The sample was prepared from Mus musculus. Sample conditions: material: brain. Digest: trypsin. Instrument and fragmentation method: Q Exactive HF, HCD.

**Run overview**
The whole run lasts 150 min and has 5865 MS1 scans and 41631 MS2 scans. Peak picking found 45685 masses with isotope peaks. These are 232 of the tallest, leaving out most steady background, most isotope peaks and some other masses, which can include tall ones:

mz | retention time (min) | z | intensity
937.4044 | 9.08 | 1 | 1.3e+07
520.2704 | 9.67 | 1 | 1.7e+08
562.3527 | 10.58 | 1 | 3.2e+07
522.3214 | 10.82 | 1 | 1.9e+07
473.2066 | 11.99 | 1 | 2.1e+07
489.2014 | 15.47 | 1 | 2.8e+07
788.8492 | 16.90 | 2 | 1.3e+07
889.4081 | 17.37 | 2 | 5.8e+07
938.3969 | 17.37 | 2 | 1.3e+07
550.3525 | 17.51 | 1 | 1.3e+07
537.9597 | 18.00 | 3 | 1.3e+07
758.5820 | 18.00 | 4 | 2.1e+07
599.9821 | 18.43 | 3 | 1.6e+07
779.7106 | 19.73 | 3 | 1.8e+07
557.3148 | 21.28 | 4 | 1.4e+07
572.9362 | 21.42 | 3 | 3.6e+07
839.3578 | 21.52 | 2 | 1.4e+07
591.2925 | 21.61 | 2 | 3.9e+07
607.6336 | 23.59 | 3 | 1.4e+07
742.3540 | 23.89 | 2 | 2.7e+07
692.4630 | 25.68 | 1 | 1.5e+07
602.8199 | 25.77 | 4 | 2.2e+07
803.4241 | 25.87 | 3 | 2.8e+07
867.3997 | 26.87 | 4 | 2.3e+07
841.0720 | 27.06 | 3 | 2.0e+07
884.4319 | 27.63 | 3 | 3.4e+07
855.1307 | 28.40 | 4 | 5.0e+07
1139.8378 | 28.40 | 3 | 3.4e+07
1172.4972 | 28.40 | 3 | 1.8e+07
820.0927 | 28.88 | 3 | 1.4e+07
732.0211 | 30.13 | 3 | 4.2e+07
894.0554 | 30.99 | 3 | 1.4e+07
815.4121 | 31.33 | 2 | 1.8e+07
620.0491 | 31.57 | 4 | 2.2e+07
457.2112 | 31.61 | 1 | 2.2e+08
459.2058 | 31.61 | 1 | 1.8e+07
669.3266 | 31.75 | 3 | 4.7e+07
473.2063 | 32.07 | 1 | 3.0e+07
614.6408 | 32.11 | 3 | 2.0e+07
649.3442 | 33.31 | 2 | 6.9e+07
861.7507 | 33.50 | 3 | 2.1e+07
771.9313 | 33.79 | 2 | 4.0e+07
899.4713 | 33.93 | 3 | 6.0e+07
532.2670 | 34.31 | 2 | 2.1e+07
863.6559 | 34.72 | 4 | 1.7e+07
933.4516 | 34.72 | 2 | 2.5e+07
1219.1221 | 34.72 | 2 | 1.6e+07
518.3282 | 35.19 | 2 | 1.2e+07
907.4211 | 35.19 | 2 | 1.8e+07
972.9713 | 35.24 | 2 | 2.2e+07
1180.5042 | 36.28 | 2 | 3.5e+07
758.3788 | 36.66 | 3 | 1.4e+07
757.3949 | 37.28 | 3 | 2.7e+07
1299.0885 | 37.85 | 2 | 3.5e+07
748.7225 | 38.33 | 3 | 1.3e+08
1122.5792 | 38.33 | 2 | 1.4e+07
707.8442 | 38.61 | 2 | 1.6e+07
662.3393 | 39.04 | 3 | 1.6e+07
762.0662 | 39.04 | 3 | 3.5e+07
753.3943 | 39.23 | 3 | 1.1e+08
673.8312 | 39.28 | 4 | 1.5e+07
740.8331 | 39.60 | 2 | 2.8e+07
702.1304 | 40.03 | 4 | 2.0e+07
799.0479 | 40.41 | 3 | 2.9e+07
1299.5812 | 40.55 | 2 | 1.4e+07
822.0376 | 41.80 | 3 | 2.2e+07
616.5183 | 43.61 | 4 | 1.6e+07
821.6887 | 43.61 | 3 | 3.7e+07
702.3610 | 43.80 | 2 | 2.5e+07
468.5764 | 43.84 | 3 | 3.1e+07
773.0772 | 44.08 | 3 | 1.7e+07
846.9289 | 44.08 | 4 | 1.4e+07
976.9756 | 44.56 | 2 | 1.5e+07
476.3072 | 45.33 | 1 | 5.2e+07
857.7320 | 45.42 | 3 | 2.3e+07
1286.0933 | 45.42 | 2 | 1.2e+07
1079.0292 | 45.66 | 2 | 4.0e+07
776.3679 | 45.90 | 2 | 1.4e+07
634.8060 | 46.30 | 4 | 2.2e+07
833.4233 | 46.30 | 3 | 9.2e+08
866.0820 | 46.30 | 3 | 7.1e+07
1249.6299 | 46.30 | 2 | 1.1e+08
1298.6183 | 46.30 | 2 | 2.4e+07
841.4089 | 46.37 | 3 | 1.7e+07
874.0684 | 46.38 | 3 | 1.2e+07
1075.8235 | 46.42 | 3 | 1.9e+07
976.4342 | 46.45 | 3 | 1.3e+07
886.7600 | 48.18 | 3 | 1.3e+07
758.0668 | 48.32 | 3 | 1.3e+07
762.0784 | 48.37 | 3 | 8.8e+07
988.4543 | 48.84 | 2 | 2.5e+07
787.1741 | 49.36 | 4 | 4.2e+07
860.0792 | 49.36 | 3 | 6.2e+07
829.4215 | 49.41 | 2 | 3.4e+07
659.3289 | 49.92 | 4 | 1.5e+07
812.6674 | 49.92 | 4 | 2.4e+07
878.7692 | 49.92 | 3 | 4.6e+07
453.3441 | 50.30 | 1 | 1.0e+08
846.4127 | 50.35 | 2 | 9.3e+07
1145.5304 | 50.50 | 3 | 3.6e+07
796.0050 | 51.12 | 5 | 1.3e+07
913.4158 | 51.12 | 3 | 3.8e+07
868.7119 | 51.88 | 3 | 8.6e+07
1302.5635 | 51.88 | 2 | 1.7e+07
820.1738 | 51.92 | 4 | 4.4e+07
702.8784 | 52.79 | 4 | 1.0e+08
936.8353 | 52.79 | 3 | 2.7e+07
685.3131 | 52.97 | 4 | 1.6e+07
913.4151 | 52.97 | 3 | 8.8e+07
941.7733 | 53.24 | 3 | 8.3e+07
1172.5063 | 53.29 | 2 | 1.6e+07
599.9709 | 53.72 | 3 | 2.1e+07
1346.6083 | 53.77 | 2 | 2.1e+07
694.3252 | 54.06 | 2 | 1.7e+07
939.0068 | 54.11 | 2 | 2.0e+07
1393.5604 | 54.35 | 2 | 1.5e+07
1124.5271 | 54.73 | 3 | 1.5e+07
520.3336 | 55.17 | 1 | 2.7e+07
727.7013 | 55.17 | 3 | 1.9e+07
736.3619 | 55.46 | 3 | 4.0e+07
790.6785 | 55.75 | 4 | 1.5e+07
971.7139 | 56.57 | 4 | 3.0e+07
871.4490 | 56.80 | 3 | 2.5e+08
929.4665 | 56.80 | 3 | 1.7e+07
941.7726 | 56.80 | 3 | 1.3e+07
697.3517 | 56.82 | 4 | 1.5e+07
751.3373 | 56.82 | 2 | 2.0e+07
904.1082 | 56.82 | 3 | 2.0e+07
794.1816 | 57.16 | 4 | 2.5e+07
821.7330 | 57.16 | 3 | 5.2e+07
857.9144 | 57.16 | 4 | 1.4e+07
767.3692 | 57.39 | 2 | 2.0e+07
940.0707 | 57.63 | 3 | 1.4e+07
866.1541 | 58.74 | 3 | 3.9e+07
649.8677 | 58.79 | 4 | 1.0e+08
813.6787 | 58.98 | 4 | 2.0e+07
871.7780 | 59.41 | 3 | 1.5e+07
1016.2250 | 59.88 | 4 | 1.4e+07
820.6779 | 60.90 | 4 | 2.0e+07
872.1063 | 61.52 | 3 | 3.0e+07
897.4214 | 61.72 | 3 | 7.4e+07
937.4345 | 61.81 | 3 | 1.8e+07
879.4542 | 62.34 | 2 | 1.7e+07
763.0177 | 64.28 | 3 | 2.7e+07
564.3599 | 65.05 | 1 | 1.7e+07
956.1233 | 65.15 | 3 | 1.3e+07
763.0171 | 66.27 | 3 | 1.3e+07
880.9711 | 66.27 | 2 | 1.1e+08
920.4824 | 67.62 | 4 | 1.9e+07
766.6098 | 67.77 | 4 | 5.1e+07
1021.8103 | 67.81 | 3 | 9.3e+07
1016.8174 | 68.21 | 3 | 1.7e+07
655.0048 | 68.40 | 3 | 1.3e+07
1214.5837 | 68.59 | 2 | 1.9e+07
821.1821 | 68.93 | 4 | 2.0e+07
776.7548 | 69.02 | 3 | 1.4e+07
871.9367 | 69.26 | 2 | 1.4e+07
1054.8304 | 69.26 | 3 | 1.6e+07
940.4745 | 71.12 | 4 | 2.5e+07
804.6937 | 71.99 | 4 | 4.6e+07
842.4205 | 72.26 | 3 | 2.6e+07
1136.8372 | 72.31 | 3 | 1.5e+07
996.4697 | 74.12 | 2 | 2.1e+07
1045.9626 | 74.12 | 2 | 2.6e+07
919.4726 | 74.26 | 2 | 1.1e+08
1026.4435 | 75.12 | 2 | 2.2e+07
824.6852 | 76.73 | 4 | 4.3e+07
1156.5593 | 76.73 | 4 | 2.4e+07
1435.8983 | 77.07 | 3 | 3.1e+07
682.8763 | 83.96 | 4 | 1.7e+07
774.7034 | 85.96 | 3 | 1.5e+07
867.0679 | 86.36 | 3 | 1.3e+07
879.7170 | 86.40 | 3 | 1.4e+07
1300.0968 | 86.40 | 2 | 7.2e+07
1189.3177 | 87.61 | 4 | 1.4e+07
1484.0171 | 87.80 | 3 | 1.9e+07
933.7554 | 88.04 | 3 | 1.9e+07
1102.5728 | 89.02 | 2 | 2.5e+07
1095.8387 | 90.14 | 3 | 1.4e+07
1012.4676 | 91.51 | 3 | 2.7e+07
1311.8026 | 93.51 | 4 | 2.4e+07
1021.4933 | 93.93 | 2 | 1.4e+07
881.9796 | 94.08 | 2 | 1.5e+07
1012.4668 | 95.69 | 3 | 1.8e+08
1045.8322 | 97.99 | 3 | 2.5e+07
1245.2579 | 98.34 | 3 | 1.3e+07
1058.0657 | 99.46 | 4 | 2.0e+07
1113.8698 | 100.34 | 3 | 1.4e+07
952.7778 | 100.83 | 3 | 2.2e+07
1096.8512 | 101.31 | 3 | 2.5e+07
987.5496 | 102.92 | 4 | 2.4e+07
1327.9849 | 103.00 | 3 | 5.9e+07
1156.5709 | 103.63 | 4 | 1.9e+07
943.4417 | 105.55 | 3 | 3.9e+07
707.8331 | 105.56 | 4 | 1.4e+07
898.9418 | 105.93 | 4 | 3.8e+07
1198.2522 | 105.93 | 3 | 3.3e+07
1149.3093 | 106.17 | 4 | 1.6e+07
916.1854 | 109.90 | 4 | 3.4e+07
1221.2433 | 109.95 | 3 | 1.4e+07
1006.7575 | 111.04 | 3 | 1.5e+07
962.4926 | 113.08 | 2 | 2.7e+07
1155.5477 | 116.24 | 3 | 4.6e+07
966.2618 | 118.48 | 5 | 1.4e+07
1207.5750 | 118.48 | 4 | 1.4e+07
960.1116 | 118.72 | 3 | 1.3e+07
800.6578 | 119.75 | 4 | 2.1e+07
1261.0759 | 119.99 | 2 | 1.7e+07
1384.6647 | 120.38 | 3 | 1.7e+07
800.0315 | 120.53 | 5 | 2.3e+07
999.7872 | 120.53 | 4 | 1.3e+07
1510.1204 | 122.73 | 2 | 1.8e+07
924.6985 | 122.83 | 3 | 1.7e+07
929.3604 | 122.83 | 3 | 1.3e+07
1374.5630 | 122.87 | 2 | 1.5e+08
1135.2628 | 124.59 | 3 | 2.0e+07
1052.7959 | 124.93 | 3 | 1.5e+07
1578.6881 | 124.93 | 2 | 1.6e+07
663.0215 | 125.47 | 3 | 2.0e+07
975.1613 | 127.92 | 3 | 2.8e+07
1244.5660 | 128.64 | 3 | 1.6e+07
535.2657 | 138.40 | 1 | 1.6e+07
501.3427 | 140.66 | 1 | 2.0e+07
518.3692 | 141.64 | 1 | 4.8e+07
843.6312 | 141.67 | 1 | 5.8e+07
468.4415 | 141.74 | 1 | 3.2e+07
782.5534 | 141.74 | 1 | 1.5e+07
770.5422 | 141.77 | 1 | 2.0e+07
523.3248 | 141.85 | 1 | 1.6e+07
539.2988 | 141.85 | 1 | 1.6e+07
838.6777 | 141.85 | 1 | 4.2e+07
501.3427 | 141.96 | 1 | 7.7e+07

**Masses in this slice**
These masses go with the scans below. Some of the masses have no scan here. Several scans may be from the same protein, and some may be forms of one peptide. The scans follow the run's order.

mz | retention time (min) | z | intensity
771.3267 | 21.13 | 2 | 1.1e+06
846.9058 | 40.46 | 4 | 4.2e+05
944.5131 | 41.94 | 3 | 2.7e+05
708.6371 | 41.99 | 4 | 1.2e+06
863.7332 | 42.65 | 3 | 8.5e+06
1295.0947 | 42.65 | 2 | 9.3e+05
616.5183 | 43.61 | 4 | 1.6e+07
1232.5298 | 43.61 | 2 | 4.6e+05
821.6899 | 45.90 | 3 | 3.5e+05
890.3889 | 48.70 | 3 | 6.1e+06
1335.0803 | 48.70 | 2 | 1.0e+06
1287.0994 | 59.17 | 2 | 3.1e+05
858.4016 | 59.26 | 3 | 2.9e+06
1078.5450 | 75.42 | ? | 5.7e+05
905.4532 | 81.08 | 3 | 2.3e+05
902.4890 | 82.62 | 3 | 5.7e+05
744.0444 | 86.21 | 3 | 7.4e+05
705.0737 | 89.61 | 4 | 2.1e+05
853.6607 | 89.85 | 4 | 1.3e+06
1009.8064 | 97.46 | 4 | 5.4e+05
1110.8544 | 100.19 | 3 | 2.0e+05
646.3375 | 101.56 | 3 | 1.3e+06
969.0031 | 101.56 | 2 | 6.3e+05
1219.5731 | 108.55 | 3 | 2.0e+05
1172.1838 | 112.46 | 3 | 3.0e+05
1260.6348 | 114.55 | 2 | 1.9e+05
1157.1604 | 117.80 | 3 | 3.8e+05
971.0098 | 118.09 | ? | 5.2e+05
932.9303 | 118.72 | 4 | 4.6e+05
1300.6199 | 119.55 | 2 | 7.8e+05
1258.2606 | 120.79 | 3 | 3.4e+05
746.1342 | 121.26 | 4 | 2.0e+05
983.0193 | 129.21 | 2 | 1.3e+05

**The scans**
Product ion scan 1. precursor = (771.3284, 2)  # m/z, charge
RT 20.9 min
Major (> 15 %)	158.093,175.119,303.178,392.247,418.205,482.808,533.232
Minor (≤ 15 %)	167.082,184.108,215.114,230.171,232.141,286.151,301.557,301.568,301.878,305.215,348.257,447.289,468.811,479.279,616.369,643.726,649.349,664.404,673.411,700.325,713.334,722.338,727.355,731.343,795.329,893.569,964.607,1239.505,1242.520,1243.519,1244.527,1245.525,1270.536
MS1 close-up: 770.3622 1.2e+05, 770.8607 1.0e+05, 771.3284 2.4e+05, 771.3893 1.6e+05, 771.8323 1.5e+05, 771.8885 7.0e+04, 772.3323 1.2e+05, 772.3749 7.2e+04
Proposed sequence: (+304.21)-SSTS(+79.97)FDDDAGR
P(correct): 0.55
Next best: (+304.21)-SST(+79.97)SFDDDAGR - 0.40
Same sequence; the site is what is uncertain.
Protein: Protein piccolo (Pclo, Q9QYX7)
Marked peaks, taking the likeliest candidate: 158.09 y1-NH3, 175.12 y1, 215.11 y2-NH3, 232.14 y2, 286.15 y3-NH3, 303.18 y3, 305.22 whole tag, 392.25 b1, 418.21 y4, 479.28 b2, 533.23 y5, 649.35 b4-H3PO4, 722.34 prec-H3PO4 2+, 795.33 y7

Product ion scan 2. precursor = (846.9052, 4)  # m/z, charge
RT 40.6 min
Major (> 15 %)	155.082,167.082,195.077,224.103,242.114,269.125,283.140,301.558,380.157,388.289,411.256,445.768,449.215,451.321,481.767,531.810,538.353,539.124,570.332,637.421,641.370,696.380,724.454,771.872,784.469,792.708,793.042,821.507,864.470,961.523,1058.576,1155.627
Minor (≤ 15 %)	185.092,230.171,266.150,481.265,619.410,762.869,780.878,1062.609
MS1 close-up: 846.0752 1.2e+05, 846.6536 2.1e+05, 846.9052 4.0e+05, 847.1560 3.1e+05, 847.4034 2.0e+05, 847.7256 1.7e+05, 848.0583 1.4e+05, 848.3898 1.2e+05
Proposed sequence: (+304.21)-GAHAHS(+79.97)GPTSAGSSSVPS(+79.97)PGQPGSPSVSK(+304.21) at M+1
P(correct): 0.10
Next best: (+304.21)-GAHAHSGPTS(+79.97)AGSSSVPS(+79.97)PGQPGSPSVSK(+304.21) at M+1 - 0.10; (+304.21)-GAHAHSGPTSAGSSS(+79.97)VPS(+79.97)PGQPGSPSVSK(+304.21) at M+1 - 0.10; (+304.21)-GAHAHSGPTSAGSS(+79.97)SVPS(+79.97)PGQPGSPSVSK(+304.21) at M+1 - 0.10
Same sequence; the site is what is uncertain.
Protein: Protein piccolo (Pclo, Q9QYX7), if the peptide is right
Marked peaks, taking the likeliest candidate: 155.08 int. GP, 167.08 int. SP-H2O, 185.09 int. SP, 224.10 int. PGS-H2O, 242.11 int. PGS, 283.14 int. PGQ, 411.26 y5 2+, 445.77 y6-H2O 2+, 451.32 y1, 531.81 y8 2+, 538.35 y2, 570.33 b3, 619.41 y3-H2O, 637.42 y3, 641.37 b4, 724.45 y4, 821.51 y5, 1062.61 y8

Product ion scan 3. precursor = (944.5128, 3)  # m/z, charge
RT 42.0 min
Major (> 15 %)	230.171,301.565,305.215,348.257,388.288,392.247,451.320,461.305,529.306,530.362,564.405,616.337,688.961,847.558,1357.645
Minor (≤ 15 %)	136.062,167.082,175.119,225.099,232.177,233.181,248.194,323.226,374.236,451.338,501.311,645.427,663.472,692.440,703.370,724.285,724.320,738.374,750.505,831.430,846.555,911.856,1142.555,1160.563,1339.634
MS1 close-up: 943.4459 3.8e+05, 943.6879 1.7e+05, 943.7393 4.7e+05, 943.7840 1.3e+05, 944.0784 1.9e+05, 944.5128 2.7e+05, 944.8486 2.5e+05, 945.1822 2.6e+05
Proposed sequence: (+304.21)-SHSSQNSQQS(+79.97)PK(+304.21)PSVIK(+304.21)
P(correct): 0.98
Protein: Protein piccolo (Pclo, Q9QYX7)
Marked peaks: 225.10 int. HS, 305.22 whole tag, 392.25 b1, 451.32 y1, 501.31 a2, 529.31 b2, 530.36 int. PK(+304.21), 564.41 y2, 616.34 b3, 663.47 y3, 688.96 y7 2+, 703.37 b4, 750.51 y4, 831.43 b5, 847.56 y5, 911.86 prec-H3PO4 3+, 1142.56 b8-H2O, 1160.56 b8, 1357.65 b10-H3PO4

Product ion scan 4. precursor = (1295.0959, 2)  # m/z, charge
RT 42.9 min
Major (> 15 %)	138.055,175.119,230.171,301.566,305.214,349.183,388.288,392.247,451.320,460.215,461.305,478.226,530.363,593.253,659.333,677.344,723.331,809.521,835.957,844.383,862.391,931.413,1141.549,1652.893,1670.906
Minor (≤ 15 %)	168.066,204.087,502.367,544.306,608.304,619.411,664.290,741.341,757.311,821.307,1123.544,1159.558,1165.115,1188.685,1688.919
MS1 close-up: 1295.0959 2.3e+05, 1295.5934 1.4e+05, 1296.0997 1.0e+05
Proposed sequence: (+304.21)-SM(+15.99)S(+79.97)DPK(+304.21)PLS(+79.97)PTADESSR
P(correct): 0.95
Protein: Protein piccolo (Pclo, Q9QYX7)
Marked peaks: 175.12 y1, 305.21 whole tag, 349.18 y3, 392.25 b1, 460.22 y4-H2O, 478.23 y4, 502.37 int. PK(+304.21)-CO, 530.36 int. PK(+304.21), 593.25 y5, 608.30 b3-H3PO4, 664.29 y6, 723.33 b4-H3PO4, 757.31 b4-CH4SO, 821.31 b4, 835.96 y13-H3PO4 2+, 844.38 y8-H2O, 862.39 y8, 931.41 y9-H3PO4, 1141.55 y11-H3PO4, 1670.91 y13-H3PO4

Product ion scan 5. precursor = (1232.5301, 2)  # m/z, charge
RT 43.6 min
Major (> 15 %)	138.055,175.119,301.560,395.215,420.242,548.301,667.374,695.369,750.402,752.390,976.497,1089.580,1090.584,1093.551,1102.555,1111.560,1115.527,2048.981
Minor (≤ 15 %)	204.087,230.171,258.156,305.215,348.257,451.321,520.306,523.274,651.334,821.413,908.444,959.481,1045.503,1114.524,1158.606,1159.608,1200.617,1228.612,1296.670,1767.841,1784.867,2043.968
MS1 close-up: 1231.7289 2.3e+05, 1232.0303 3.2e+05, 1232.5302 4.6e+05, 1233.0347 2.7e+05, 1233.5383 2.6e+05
Proposed sequence: (+304.21)-DQFGS(+79.97)SHS(+79.97)LPEVQQHM(+15.99)R at M+1
P(correct): 0.50
Next best: (+304.21)-DQFGSS(+79.97)HS(+79.97)LPEVQQHM(+15.99)R at M+1 - 0.40
Same sequence; the site is what is uncertain.
Protein: Protein piccolo (Pclo, Q9QYX7)
Marked peaks, taking the likeliest candidate: 175.12 y1, 258.16 y2-CH4SO, 305.22 whole tag, 395.22 y3-CH4SO, 420.24 b1, 520.31 a2, 523.27 y4-CH4SO, 548.30 b2, 651.33 y5-CH4SO, 667.37 a3, 695.37 b3, 750.40 y6-CH4SO, 752.39 b4, 821.41 b5-H3PO4, 908.44 b6-H3PO4, 976.50 y8-CH4SO, 1045.50 b7-H3PO4, 1089.58 y9-CH4SO, 1090.58 y9-CH4SO isotope

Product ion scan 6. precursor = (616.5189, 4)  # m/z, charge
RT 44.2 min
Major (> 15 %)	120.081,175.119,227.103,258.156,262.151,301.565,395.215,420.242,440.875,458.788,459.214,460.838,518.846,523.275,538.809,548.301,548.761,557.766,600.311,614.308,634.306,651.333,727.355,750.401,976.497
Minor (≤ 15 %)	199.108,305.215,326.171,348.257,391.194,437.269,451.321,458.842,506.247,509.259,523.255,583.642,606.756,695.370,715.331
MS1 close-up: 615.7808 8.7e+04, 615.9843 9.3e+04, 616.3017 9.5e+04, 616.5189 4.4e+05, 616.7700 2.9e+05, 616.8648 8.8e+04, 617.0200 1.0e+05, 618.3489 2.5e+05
Proposed sequence: (+304.21)-DQFGSS(+79.97)HS(+79.97)LPEVQQHM(+15.99)R
P(correct): 0.45
Next best: (+304.21)-DQFGS(+79.97)SHS(+79.97)LPEVQQHM(+15.99)R - 0.35; (+304.21)-DQFGS(+79.97)S(+79.97)HSLPEVQQHM(+15.99)R - 0.20
Same sequence; the site is what is uncertain.
Protein: Protein piccolo (Pclo, Q9QYX7)
Marked peaks, taking the likeliest candidate: 120.08 imm(F), 175.12 y1, 258.16 y2-CH4SO, 305.22 whole tag, 326.17 int. PEV, 395.22 y3-CH4SO, 420.24 b1, 459.21 y3, 523.26 b7-H3PO4 2+, 523.28 y4-CH4SO, 548.30 b2, 606.76 b8-H3PO4 2+, 651.33 y5-CH4SO, 695.37 b3, 715.33 y5, 750.40 y6-CH4SO, 976.50 y8-CH4SO

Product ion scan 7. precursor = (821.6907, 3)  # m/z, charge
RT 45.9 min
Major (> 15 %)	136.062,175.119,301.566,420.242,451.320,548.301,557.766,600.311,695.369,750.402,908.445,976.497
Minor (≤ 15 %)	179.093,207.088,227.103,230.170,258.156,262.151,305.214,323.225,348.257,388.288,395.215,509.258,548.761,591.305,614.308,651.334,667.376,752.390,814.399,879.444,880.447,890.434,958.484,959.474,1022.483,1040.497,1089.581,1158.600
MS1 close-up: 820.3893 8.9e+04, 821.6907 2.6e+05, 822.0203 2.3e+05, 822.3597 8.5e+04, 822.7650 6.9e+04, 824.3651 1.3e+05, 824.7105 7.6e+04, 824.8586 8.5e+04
Proposed sequence: (+304.21)-DQFGS(+79.97)SHS(+79.97)LPEVQQHM(+15.99)R
P(correct): 0.50
Next best: (+304.21)-DQFGSS(+79.97)HS(+79.97)LPEVQQHM(+15.99)R - 0.45
Same sequence; the site is what is uncertain.
Protein: Protein piccolo (Pclo, Q9QYX7)
Marked peaks, taking the likeliest candidate: 175.12 y1, 258.16 y2-CH4SO, 305.21 whole tag, 395.22 y3-CH4SO, 420.24 b1, 548.30 b2, 651.33 y5-CH4SO, 667.38 a3, 695.37 b3, 750.40 y6-CH4SO, 752.39 b4, 814.40 y6, 879.44 y7-CH4SO, 908.45 b6-H3PO4, 976.50 y8-CH4SO, 1022.48 y8-H2O, 1040.50 y8, 1089.58 y9-CH4SO

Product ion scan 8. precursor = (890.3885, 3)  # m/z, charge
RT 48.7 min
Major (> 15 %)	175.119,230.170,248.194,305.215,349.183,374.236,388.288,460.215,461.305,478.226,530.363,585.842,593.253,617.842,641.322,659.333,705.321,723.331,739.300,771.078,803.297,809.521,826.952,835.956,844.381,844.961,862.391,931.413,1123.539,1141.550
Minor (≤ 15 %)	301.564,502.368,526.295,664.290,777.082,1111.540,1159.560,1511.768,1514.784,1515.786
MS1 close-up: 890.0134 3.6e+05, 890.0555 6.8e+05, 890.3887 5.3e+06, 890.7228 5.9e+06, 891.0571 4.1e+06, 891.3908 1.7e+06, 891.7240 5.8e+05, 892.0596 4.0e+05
Proposed sequence: unknown

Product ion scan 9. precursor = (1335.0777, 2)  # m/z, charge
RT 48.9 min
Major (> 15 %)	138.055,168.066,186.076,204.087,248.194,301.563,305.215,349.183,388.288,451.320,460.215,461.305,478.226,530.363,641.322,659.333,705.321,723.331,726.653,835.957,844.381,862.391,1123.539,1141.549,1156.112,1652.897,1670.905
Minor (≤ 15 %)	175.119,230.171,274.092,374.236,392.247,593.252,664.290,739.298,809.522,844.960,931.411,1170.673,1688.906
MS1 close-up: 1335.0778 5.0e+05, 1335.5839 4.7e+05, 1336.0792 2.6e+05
Relative to scan 4, this peptide measures about 79.96 Da heavier. The peaks in common include scan 4's y1, y3, y4, y5, y6 and y8.
Proposed sequence: (+304.21)-S(+79.97)M(+15.99)S(+79.97)DPK(+304.21)PLS(+79.97)PTADESSR
P(correct): 0.98
Protein: Protein piccolo (Pclo, Q9QYX7)
Marked peaks: 175.12 y1, 305.22 whole tag, 349.18 y3, 460.22 y4-H2O, 478.23 y4, 593.25 y5, 664.29 y6, 835.96 y13-H3PO4 2+, 844.38 y8-H2O, 862.39 y8, 931.41 y9-H3PO4, 1141.55 y11-H3PO4, 1670.91 y13-H3PO4

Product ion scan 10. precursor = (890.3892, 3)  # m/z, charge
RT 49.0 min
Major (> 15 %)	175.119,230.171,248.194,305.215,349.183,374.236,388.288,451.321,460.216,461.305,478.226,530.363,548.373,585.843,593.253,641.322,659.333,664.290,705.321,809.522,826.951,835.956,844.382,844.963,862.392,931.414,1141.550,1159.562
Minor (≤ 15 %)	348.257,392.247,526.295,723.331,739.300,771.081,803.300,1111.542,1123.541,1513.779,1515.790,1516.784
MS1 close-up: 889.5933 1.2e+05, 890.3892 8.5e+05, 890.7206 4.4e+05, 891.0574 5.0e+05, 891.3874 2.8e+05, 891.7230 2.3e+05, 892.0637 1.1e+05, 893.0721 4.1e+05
Same neutral mass and time as scan 9, whose y3, y4, y5, y6 and y8 are here too. So this is probably the same peptide, though this scan can't settle it alone.
Proposed sequence: no confident match

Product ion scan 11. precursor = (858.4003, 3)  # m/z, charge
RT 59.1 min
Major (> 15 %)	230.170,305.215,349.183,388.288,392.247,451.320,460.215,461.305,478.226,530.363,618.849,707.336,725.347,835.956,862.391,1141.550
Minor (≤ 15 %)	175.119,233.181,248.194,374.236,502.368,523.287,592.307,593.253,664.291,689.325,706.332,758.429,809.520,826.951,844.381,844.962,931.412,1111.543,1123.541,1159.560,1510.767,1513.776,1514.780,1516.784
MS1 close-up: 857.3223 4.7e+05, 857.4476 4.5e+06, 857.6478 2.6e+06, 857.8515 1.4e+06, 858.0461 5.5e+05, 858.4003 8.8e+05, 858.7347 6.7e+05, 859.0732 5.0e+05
Compared with scan 4, the neutral mass is about 16.00 Da lighter. Shared peaks include that scan's b1, y1, y3, y4, y5, y6 and y8.
Proposed sequence: (+304.21)-SMS(+79.97)DPK(+304.21)PLS(+79.97)PTADESSR
P(correct): 0.99
Protein: Protein piccolo (Pclo, Q9QYX7)
Marked peaks: 175.12 y1, 305.22 whole tag, 349.18 y3, 392.25 b1, 460.22 y4-H2O, 478.23 y4, 502.37 int. PK(+304.21)-CO, 523.29 b2, 530.36 int. PK(+304.21), 592.31 b3-H3PO4, 593.25 y5, 618.85 b6-H3PO4 2+, 664.29 y6, 707.34 b4-H3PO4, 835.96 y13-H3PO4 2+, 844.38 y8-H2O, 862.39 y8, 931.41 y9-H3PO4, 1141.55 y11-H3PO4

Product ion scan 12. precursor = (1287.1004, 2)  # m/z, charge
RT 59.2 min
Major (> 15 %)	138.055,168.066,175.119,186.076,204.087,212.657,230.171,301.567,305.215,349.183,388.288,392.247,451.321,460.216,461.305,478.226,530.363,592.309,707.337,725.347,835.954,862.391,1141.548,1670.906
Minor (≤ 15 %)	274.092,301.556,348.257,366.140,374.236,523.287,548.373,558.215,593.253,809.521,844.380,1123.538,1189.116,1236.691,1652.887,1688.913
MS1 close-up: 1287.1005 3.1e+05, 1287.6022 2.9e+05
Same neutral mass as scan 11, at another charge and at about the same time. Shared peaks include scan 11's b1, b2, y1, y3, y4, y5 and y8.
Proposed sequence: (+304.21)-SMS(+79.97)DPK(+304.21)PLS(+79.97)PTADESSR
P(correct): 0.98
Protein: Protein piccolo (Pclo, Q9QYX7)
Marked peaks: 175.12 y1, 305.22 whole tag, 349.18 y3, 392.25 b1, 460.22 y4-H2O, 478.23 y4, 523.29 b2, 530.36 int. PK(+304.21), 592.31 b3-H3PO4, 593.25 y5, 707.34 b4-H3PO4, 835.95 y13-H3PO4 2+, 844.38 y8-H2O, 862.39 y8, 1141.55 y11-H3PO4, 1236.69 b6-H3PO4, 1670.91 y13-H3PO4

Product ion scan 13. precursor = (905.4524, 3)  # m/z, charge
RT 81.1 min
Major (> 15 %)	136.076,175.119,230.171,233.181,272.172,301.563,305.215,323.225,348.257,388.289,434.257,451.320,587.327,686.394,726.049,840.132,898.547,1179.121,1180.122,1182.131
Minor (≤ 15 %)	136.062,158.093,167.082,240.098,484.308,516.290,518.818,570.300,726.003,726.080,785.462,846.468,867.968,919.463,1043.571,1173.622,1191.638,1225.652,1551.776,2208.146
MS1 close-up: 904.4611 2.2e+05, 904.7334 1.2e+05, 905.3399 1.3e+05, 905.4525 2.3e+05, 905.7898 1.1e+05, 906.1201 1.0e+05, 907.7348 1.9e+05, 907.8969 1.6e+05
Proposed sequence: (+304.21)-ETK(+304.21)S(+79.97)QES(+79.97)EELVVAGGGGLR
P(correct): 0.95
Protein: Protein piccolo (Pclo, Q9QYX7)
Marked peaks: 158.09 y1-NH3, 175.12 y1, 305.22 whole tag, 434.26 b1, 484.31 b3 2+, 516.29 y6, 518.82 b4-H3PO4 2+, 570.30 y7-NH3, 587.33 y7, 686.39 y8, 785.46 y9, 898.55 y10, 1225.65 y13-H3PO4

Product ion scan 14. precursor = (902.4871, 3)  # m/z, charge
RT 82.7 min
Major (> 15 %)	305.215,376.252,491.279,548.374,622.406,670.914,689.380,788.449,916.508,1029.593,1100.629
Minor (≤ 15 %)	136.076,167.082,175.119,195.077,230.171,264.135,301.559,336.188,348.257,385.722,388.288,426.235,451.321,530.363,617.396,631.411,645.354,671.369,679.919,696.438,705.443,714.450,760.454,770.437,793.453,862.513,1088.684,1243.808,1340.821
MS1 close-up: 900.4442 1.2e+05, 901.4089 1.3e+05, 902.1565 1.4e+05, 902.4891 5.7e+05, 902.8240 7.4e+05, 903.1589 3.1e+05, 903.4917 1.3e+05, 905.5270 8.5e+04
Proposed sequence: (+304.21)-ADPTVQLAPS(+79.97)PPK(+304.21)S(+79.97)PK(+304.21)
P(correct): 0.99
Protein: Protein piccolo (Pclo, Q9QYX7)
Marked peaks: 305.22 whole tag, 348.26 a1, 376.25 b1, 426.24 int. PTVQ, 451.32 y1, 491.28 b2, 530.36 y2-H2O, 548.37 y2, 617.40 y3-H3PO4, 622.41 y6-H3PO4 2+, 671.37 b4-H2O, 689.38 b4, 760.45 a5, 770.44 b5-H2O, 788.45 b5, 916.51 b6, 1029.59 b7, 1100.63 b8, 1243.81 y6-H3PO4

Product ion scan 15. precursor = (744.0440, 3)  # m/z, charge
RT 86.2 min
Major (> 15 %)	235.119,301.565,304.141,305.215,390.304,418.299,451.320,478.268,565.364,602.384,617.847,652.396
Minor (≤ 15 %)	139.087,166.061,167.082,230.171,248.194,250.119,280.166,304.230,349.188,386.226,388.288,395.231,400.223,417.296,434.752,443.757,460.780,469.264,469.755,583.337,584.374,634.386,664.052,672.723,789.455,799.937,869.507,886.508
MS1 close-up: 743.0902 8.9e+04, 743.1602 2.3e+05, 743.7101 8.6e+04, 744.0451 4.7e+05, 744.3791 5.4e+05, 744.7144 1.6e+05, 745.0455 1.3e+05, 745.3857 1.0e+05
Proposed sequence: (+304.21)-LPSPTS(+79.97)PLS(+79.97)PHSNK(+304.21)
P(correct): 0.85
Next best: (+304.21)-LPSPT(+79.97)SPLS(+79.97)PHSNK(+304.21) - 0.10
Same sequence; the site is what is uncertain.
Protein: Protein piccolo (Pclo, Q9QYX7)
Marked peaks, taking the likeliest candidate: 235.12 int. PH, 305.22 whole tag, 386.23 y4-H2O 2+, 390.30 a1, 395.23 y4 2+, 418.30 b1, 434.75 y5-H2O 2+, 443.76 y5 2+, 451.32 y1, 478.27 y6-H3PO4 2+, 565.36 y2, 583.34 y8-H3PO4 2+, 584.37 b3-H2O, 602.38 b3, 634.39 y3-H2O, 652.40 y3, 789.46 y4, 869.51 b6-H3PO4, 886.51 y5

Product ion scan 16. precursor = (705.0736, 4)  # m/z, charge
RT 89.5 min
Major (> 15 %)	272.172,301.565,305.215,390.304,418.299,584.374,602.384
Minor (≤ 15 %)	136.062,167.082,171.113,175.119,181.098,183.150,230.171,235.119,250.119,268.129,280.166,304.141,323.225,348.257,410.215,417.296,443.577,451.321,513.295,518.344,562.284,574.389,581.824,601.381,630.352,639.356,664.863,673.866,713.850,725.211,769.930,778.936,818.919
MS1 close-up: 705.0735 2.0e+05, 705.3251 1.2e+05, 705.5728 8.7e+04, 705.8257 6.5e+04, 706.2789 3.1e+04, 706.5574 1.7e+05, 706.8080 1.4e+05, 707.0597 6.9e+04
Proposed sequence: (+304.21)-LPSPTS(+79.97)PLS(+79.97)PHSNK(+304.21)S(+79.97)S(+79.97)PR
P(correct): 0.15
Next best: (+304.21)-LPSPTS(+79.97)PLS(+79.97)PHS(+79.97)NK(+304.21)SS(+79.97)PR - 0.15; (+304.21)-LPSPT(+79.97)S(+79.97)PLS(+79.97)PHSNK(+304.21)SS(+79.97)PR - 0.05
Same sequence; the site is what is uncertain.
Protein: Protein piccolo (Pclo, Q9QYX7), if the peptide is right
Marked peaks, taking the likeliest candidate: 175.12 y1, 235.12 int. PH, 272.17 y2, 305.22 whole tag, 390.30 a1, 418.30 b1, 574.39 a3, 584.37 b3-H2O, 602.38 b3

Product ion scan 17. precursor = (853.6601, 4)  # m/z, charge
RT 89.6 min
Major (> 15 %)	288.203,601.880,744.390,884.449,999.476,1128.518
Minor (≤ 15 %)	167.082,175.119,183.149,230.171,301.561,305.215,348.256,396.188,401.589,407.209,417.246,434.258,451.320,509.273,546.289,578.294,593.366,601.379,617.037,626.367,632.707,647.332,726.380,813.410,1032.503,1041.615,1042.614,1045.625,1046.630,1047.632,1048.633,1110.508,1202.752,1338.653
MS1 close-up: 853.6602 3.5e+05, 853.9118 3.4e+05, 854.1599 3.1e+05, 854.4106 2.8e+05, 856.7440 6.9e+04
Proposed sequence: (+304.21)-ERPK(+304.21)T(+79.97)PPSNLS(+79.97)PIEDAS(+79.97)PTEELR
P(correct): 0.85
Next best: (+304.21)-ERPK(+304.21)T(+79.97)PPS(+79.97)NLSPIEDAS(+79.97)PTEELR - 0.15
Same sequence; the site is what is uncertain.
Protein: Protein piccolo (Pclo, Q9QYX7)
Marked peaks, taking the likeliest candidate: 175.12 y1, 288.20 y2, 305.22 whole tag, 396.19 int. PPSN, 407.21 y7-H3PO4 2+, 417.25 y3, 434.26 b1, 509.27 int. PPSNL, 546.29 y4, 601.88 b5-H3PO4 2+, 647.33 y5, 726.38 y6-H2O, 744.39 y6, 813.41 y7-H3PO4, 884.45 y8-H3PO4, 999.48 y9-H3PO4, 1128.52 y10-H3PO4, 1202.75 b5-H3PO4, 1338.65 y12-H3PO4

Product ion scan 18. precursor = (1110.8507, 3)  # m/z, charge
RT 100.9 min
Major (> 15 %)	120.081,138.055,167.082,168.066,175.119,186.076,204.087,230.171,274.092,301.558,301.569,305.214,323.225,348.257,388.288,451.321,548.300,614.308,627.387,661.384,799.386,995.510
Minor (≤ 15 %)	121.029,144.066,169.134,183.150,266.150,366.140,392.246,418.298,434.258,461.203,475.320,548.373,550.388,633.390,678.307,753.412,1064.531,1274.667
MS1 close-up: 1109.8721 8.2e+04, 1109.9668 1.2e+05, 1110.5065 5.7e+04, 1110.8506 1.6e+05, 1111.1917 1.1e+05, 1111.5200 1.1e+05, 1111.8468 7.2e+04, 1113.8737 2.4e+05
Proposed sequence: (+304.21)-GRIPIVAQNSEEES(+79.97)PLS(+79.97)PVGQPM(+15.99)GMAR
P(correct): 0.25
Next best: (+304.21)-GRIPIVAQNSEEES(+79.97)PLS(+79.97)PVGQPMGM(+15.99)AR - 0.25; (+304.21)-SVPNTC(+57.02)TLVMC(+57.02)SPT(+79.97)ENGLPGRDGRDGR - 0.10; (+304.21)-GRIPIVAQNS(+79.97)EEESPLS(+79.97)PVGQPM(+15.99)GMAR - 0.10
Protein: Protein piccolo (Pclo, Q9QYX7), if the peptide is right
Marked peaks, taking the likeliest candidate: 175.12 y1, 305.21 whole tag, 614.31 y6-CH4SO, 627.39 b9 2+, 678.31 y6, 799.39 y8-CH4SO, 995.51 y10-CH4SO

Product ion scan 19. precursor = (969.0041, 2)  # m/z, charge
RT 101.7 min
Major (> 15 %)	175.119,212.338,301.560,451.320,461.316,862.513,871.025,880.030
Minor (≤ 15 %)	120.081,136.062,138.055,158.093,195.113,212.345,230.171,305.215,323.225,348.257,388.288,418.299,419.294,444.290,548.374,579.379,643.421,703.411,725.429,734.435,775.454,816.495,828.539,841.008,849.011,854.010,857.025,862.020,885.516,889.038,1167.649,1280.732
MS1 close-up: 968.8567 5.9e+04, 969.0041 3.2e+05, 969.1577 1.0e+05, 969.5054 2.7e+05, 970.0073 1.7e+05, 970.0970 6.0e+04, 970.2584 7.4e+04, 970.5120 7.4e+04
Proposed sequence: (+304.21)-RLS(+79.97)NVS(+79.97)LTGLGTVR
P(correct): 0.90
Protein: Serine/threonine-protein kinase D1 (Prkd1, Q62101)
Marked peaks: 158.09 y1-NH3, 175.12 y1, 305.22 whole tag, 461.32 b1, 643.42 b3-H3PO4, 703.41 y7, 816.50 y8, 885.52 y9-H3PO4

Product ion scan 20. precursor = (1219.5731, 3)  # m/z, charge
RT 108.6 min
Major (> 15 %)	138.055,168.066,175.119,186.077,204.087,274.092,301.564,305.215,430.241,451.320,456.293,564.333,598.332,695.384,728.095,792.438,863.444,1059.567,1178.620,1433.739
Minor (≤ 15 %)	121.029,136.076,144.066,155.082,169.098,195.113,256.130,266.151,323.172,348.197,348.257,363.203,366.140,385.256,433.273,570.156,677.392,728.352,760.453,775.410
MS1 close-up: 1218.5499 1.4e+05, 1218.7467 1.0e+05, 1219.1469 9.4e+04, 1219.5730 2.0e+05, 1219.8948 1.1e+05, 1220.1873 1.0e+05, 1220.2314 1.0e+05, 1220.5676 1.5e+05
Proposed sequence: (+304.21)-GTTPSDLT(+79.97)PDDS(+79.97)PLQSFPASPTSTPPPAPASR
P(correct): 0.60
Next best: (+304.21)-GTTPSDLT(+79.97)PDDSPLQS(+79.97)FPASPTSTPPPAPASR - 0.20
Same sequence; the site is what is uncertain.
Protein: Junctophilin-3 (Jph3, Q9ET77), if the peptide is right
Marked peaks, taking the likeliest candidate: 175.12 y1, 256.13 int. PAS, 266.15 int. PPA, 305.22 whole tag, 348.20 y7 2+, 363.20 int. PPPA, 430.24 y4, 564.33 b3, 598.33 y6, 695.38 y7, 775.41 y8-NH3, 792.44 y8, 863.44 b6, 1059.57 b8-H3PO4, 1178.62 y12, 1433.74 y15

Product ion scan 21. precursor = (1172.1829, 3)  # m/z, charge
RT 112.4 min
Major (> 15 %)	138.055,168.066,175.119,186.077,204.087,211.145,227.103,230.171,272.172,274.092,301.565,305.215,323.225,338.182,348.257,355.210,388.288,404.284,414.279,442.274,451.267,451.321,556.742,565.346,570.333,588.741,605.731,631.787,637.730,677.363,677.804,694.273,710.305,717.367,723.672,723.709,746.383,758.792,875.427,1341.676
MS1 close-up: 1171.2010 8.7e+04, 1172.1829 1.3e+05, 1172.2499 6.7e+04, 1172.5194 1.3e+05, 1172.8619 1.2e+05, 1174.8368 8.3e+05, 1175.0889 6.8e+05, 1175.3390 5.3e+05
Proposed sequence: (+304.21)-HQM(+15.99)S(+79.97)C(+57.02)DDIEVLSTGTPLQQES(+79.97)PELYR at M+1
P(correct): 0.99
Protein: Junctophilin-3 (Jph3, Q9ET77)
Marked peaks: 175.12 y1, 211.15 int. PL, 227.10 int. PE, 305.22 whole tag, 338.18 y2, 414.28 a1, 442.27 b1, 451.27 y3, 570.33 b2, 588.74 b7-H3PO4 2+, 637.73 b7 2+, 677.36 y5, 694.27 b8 2+, 717.37 b3, 746.38 y6-H3PO4, 758.79 b9 2+, 875.43 y7-H3PO4, 1341.68 y11-H3PO4

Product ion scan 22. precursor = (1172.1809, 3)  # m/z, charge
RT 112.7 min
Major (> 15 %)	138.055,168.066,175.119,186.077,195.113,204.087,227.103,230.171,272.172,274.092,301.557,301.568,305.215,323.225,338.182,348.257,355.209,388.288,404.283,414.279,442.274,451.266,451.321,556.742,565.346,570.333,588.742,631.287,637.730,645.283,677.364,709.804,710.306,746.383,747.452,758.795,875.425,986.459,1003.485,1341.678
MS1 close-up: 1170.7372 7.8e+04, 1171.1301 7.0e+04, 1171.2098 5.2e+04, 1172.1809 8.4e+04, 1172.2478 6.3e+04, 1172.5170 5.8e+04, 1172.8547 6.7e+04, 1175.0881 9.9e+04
Proposed sequence: (+304.21)-HQM(+15.99)S(+79.97)C(+57.02)DDIEVLSTGTPLQQES(+79.97)PELYR at M+1
P(correct): 0.99
Protein: Junctophilin-3 (Jph3, Q9ET77)
Marked peaks: 175.12 y1, 305.22 whole tag, 338.18 y2, 414.28 a1, 442.27 b1, 451.27 y3, 570.33 b2, 588.74 b7-H3PO4 2+, 637.73 b7 2+, 645.28 b8-H3PO4 2+, 677.36 y5, 709.80 b9-H3PO4 2+, 710.31 b9-H3PO4 2+ isotope, 746.38 y6-H3PO4, 758.80 b9 2+, 875.43 y7-H3PO4, 1003.49 y8-H3PO4, 1341.68 y11-H3PO4

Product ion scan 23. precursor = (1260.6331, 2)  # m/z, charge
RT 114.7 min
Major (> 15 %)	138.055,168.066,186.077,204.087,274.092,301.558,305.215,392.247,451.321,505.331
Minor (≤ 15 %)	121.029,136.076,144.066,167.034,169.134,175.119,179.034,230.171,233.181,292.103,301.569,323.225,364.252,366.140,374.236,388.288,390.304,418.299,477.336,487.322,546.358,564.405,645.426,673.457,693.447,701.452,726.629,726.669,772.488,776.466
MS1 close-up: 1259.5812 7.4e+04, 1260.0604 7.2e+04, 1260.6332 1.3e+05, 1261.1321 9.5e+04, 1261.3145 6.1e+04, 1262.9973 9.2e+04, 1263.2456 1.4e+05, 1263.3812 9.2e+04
Proposed sequence: (+304.21)-SLPVALES(+79.97)DEETGDELK(+304.21)
P(correct): 0.65
Next best: (+304.21)-SLPVALESDEET(+79.97)GDELK(+304.21) - 0.25
Same sequence; the site is what is uncertain.
Protein: Junctophilin-3 (Jph3, Q9ET77)
Marked peaks, taking the likeliest candidate: 305.22 whole tag, 364.25 a1, 392.25 b1, 451.32 y1, 477.34 a2, 487.32 b2-H2O, 505.33 b2, 564.41 y2, 673.46 a4, 693.45 y3, 701.45 b4, 772.49 b5

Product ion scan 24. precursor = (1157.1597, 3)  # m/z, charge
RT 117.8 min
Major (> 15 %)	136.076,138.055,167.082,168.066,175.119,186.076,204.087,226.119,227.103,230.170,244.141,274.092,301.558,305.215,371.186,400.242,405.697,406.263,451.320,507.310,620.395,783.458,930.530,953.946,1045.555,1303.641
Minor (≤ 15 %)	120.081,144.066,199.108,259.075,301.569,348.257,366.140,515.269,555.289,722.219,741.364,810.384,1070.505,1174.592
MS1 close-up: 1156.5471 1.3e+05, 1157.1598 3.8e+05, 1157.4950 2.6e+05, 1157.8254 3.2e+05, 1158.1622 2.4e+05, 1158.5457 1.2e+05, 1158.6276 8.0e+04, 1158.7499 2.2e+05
Proposed sequence: (+304.21)-TTLYFDEEPELEM(+15.99)ESLTDS(+79.97)PEDRS(+79.97)R
P(correct): 0.80
Next best: (+304.21)-TTLYFDEEPELEM(+15.99)ES(+79.97)LTDSPEDRS(+79.97)R - 0.10; (+304.21)-TTLYFDEEPELEM(+15.99)ESLT(+79.97)DSPEDRS(+79.97)R - 0.10
Same sequence; the site is what is uncertain.
Protein: Protein piccolo (Pclo, Q9QYX7)
Marked peaks, taking the likeliest candidate: 120.08 imm(F), 136.08 imm(Y), 175.12 y1, 199.11 int. EP-CO, 227.10 int. EP, 244.14 y2-H3PO4, 305.22 whole tag, 371.19 y6-H3PO4 2+, 400.24 y3-H3PO4, 406.26 b1, 507.31 b2, 515.27 y4-H3PO4, 620.40 b3, 741.36 y6-H3PO4, 783.46 b4, 930.53 b5, 1045.56 b6, 1174.59 b7, 1303.64 b8

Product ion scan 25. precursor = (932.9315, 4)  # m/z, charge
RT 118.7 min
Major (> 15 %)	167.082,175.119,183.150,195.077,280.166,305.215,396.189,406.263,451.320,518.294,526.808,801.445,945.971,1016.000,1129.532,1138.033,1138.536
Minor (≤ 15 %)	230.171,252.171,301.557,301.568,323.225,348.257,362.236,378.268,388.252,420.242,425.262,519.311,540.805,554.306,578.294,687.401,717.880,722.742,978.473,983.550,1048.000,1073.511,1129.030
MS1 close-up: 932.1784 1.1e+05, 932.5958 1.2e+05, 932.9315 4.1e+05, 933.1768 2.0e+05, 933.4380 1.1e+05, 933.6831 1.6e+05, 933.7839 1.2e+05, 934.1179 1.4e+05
Proposed sequence: (+304.21)-TPPSNLS(+79.97)PIEDAS(+79.97)PTEELRQAAEM(+15.99)EELHR at M+1
P(correct): 0.75
Next best: (+304.21)-TPPSNLS(+79.97)PIEDASPT(+79.97)EELRQAAEM(+15.99)EELHR at M+1 - 0.10
Same sequence; the site is what is uncertain.
Protein: Protein piccolo (Pclo, Q9QYX7) (or a close relative)
Marked peaks, taking the likeliest candidate: 175.12 y1, 305.22 whole tag, 378.27 a1, 396.19 int. PPSN, 406.26 b1, 425.26 y3, 554.31 y4, 687.40 b4, 801.45 b5, 983.55 b7-H3PO4, 1048.00 y18-H3PO4 2+

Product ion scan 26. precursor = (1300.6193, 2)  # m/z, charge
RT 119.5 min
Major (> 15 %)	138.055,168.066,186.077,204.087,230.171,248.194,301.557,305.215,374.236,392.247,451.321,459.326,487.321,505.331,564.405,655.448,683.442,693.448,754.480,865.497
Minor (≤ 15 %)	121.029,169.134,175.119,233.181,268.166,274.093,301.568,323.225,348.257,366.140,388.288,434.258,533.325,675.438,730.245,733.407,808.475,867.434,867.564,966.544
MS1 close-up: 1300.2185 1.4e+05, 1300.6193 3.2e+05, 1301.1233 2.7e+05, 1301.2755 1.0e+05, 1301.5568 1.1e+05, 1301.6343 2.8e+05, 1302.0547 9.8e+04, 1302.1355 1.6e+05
Proposed sequence: (+304.21)-S(+79.97)LPVALES(+79.97)DEETGDELK(+304.21)
P(correct): 0.98
Protein: Junctophilin-3 (Jph3, Q9ET77)
Marked peaks: 268.17 int. PVA, 305.22 whole tag, 451.32 y1, 487.32 b2-H3PO4, 564.41 y2, 675.44 y3-H2O, 683.44 b4-H3PO4, 693.45 y3, 754.48 b5-H3PO4, 808.48 y4, 865.50 y5, 867.56 b6-H3PO4, 966.54 y6

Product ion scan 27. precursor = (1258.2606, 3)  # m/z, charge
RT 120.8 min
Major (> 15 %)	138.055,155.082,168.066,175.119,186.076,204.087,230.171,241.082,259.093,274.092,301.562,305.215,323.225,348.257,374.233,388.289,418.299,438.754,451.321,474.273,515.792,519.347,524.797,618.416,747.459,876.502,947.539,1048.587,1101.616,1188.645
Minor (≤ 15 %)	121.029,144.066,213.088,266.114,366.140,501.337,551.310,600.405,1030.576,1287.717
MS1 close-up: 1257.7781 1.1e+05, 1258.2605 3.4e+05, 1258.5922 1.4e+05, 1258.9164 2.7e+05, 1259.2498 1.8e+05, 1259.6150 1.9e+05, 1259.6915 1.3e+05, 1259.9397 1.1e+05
Proposed sequence: (+304.21)-LTVEEATAS(+79.97)VSEGGGLQGITM(+15.99)K(+304.21)DSDEEEEG
P(correct): 0.60
Next best: (+304.21)-LTVEEATASVSEGGGLQGITM(+15.99)K(+304.21)DS(+79.97)DEEEEG - 0.10; (+304.21)-LTVEEATASVS(+79.97)EGGGLQGITM(+15.99)K(+304.21)DSDEEEEG - 0.10; (+304.21)-LTVEEATASVSEGGGLQGIT(+79.97)M(+15.99)K(+304.21)DSDEEEEG - 0.05
Same sequence; the site is what is uncertain.
Protein: Calcium-dependent secretion activator 2 (Cadps2, Q8BYR5)
Marked peaks, taking the likeliest candidate: 305.22 whole tag, 418.30 b1, 501.34 b2-H2O, 519.35 b2, 600.41 b3-H2O, 618.42 b3, 747.46 b4, 876.50 b5, 947.54 b6, 1030.58 b7-H2O, 1048.59 b7, 1101.62 b8-H2O, 1188.65 b9-H3PO4, 1287.72 b10-H3PO4

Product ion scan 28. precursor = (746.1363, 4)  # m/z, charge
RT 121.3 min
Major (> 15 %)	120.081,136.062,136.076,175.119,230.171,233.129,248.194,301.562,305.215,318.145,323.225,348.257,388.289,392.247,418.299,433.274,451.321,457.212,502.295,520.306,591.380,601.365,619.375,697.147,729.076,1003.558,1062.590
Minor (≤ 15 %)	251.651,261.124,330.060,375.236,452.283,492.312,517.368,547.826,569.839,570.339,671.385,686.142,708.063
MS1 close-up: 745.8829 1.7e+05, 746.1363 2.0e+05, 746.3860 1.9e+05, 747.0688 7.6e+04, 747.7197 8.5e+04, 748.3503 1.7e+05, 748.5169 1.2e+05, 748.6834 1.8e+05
Proposed sequence: (+304.21)-QSVPYGMAAVIRS(+79.97)PLRTS(+79.97)INSLR at M+1
P(correct): 0.35
Next best: (+304.21)-QSVPY(+79.97)GMAAVIRSPLRTS(+79.97)INSLR at M+1 - 0.20; (+304.21)-QSVPYGMAAVIRS(+79.97)PLRT(+79.97)SINSLR at M+1 - 0.15; (+304.21)-QSVPY(+79.97)GMAAVIRSPLRT(+79.97)SINSLR at M+1 - 0.05
Same sequence; the site is what is uncertain.
Protein: Junctophilin-3 (Jph3, Q9ET77), if the peptide is right
Marked peaks, taking the likeliest candidate: 136.08 imm(Y), 175.12 y1, 233.13 int. PY-CO, 261.12 int. PY, 305.22 whole tag, 318.15 int. PYG, 375.24 y3, 433.27 b1, 492.31 a2, 502.30 b2-H2O, 520.31 b2, 569.84 y10-H3PO4 2+, 570.34 y10-H3PO4 2+ isotope, 591.38 a3, 601.37 b3-H2O, 619.38 b3, 671.39 y6-H3PO4

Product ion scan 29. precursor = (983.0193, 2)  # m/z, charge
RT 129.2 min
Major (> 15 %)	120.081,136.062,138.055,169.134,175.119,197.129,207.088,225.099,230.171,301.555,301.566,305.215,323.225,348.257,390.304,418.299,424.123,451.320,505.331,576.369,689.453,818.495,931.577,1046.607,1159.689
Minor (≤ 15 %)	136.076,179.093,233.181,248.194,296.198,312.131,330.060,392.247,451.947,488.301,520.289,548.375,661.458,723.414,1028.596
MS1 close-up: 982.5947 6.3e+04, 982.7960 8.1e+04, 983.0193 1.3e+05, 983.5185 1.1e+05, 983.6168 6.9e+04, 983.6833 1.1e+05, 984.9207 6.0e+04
Proposed sequence: (+304.21)-LSAIEIDIPVVSHS(+79.97)T
P(correct): 0.80
Next best: (+304.21)-LSAIEIDIPVVS(+79.97)HST - 0.20
Same sequence; the site is what is uncertain.
Protein: Claudin-12 (Cldn12, Q9ET43)
Marked peaks, taking the likeliest candidate: 169.13 int. PV-CO, 197.13 int. PV, 207.09 int. SH-H2O, 225.10 int. SH, 296.20 int. PVV, 305.22 whole tag, 390.30 a1, 418.30 b1, 424.12 y3, 505.33 b2, 520.29 int. PVVSH, 548.38 a3, 576.37 b3, 661.46 a4, 689.45 b4, 818.50 b5, 931.58 b6, 1028.60 b7-H2O, 1046.61 b7, 1159.69 b8

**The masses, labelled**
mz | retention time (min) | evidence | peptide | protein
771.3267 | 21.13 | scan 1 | (+304.21)-SSTS(+79.97)FDDDAGR (site uncertain) | Pclo
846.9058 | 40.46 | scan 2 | (+304.21)-GAHAHS(+79.97)GPTSAGSSSVPS(+79.97)PGQPGSPSVSK(+304.21) at M+1 (only a guess) | Pclo, if the peptide is right
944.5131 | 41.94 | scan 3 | (+304.21)-SHSSQNSQQS(+79.97)PK(+304.21)PSVIK(+304.21) | Pclo
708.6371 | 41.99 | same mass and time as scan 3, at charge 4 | (+304.21)-SHSSQNSQQS(+79.97)PK(+304.21)PSVIK(+304.21) | Pclo
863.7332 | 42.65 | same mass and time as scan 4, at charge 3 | (+304.21)-SM(+15.99)S(+79.97)DPK(+304.21)PLS(+79.97)PTADESSR | Pclo
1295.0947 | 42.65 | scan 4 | (+304.21)-SM(+15.99)S(+79.97)DPK(+304.21)PLS(+79.97)PTADESSR | Pclo
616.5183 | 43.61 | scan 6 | (+304.21)-DQFGSS(+79.97)HS(+79.97)LPEVQQHM(+15.99)R (site uncertain) | Pclo
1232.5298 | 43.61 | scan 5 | (+304.21)-DQFGS(+79.97)SHS(+79.97)LPEVQQHM(+15.99)R at M+1 (site uncertain) | Pclo
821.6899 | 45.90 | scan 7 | (+304.21)-DQFGS(+79.97)SHS(+79.97)LPEVQQHM(+15.99)R (site uncertain) | Pclo
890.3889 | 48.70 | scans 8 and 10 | unknown | -
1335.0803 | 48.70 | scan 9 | (+304.21)-S(+79.97)M(+15.99)S(+79.97)DPK(+304.21)PLS(+79.97)PTADESSR | Pclo
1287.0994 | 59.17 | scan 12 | (+304.21)-SMS(+79.97)DPK(+304.21)PLS(+79.97)PTADESSR | Pclo
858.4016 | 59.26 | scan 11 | (+304.21)-SMS(+79.97)DPK(+304.21)PLS(+79.97)PTADESSR | Pclo
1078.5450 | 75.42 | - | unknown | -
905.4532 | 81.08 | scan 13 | (+304.21)-ETK(+304.21)S(+79.97)QES(+79.97)EELVVAGGGGLR | Pclo
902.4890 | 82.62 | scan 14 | (+304.21)-ADPTVQLAPS(+79.97)PPK(+304.21)S(+79.97)PK(+304.21) | Pclo
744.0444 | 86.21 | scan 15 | (+304.21)-LPSPTS(+79.97)PLS(+79.97)PHSNK(+304.21) (site uncertain) | Pclo
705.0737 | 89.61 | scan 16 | (+304.21)-LPSPTS(+79.97)PLS(+79.97)PHSNK(+304.21)S(+79.97)S(+79.97)PR (only a guess) | Pclo, if the peptide is right
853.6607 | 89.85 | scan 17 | (+304.21)-ERPK(+304.21)T(+79.97)PPSNLS(+79.97)PIEDAS(+79.97)PTEELR (site uncertain) | Pclo
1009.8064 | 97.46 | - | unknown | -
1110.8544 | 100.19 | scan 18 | (+304.21)-GRIPIVAQNSEEES(+79.97)PLS(+79.97)PVGQPM(+15.99)GMAR (only a guess) | Pclo, if the peptide is right
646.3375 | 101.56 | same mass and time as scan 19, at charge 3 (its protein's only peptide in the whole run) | (+304.21)-RLS(+79.97)NVS(+79.97)LTGLGTVR | Prkd1 (rests on one peptide)
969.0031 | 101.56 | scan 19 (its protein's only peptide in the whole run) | (+304.21)-RLS(+79.97)NVS(+79.97)LTGLGTVR | Prkd1 (rests on one peptide)
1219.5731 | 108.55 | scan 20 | (+304.21)-GTTPSDLT(+79.97)PDDS(+79.97)PLQSFPASPTSTPPPAPASR (uncertain) | Jph3, if the peptide is right
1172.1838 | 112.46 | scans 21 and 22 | (+304.21)-HQM(+15.99)S(+79.97)C(+57.02)DDIEVLSTGTPLQQES(+79.97)PELYR at M+1 | Jph3
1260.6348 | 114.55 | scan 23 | (+304.21)-SLPVALES(+79.97)DEETGDELK(+304.21) (site uncertain) | Jph3
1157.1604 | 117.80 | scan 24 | (+304.21)-TTLYFDEEPELEM(+15.99)ESLTDS(+79.97)PEDRS(+79.97)R (site uncertain) | Pclo
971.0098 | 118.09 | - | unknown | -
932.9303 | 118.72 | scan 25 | (+304.21)-TPPSNLS(+79.97)PIEDAS(+79.97)PTEELRQAAEM(+15.99)EELHR at M+1 (site uncertain) | Pclo (or a close relative)
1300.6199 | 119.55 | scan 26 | (+304.21)-S(+79.97)LPVALES(+79.97)DEETGDELK(+304.21) | Jph3
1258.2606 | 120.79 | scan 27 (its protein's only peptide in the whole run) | (+304.21)-LTVEEATAS(+79.97)VSEGGGLQGITM(+15.99)K(+304.21)DSDEEEEG (site uncertain) | Cadps2 (rests on one peptide)
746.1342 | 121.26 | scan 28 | (+304.21)-QSVPYGMAAVIRS(+79.97)PLRTS(+79.97)INSLR at M+1 (only a guess) | Jph3, if the peptide is right
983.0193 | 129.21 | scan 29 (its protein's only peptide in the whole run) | (+304.21)-LSAIEIDIPVVSHS(+79.97)T (site uncertain) | Cldn12 (rests on one peptide)

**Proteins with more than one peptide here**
- Scans 1, 3, 4, 5, 6, 7, 9, 11, 12, 13, 14, 15, 17, 24 and 25: 10 peptides of Protein piccolo (Pclo, Q9QYX7). These scans cover residues 1550-1560, 1582-1600, 1624-1648, 1756-1788, 2487-2500, 3536-3551, 3608-3624, 4318-4334 and 4765-4781 of its 5068 residues. 1 of the peptides could also come from a close relative. Scans 2, 16 and 18 may belong here too.
- Scans 21, 22, 23 and 26: 2 peptides of Junctophilin-3 (Jph3, Q9ET77). These scans cover residues 437-462 and 699-715 of its 744 residues. Scans 20 and 28 may belong here too.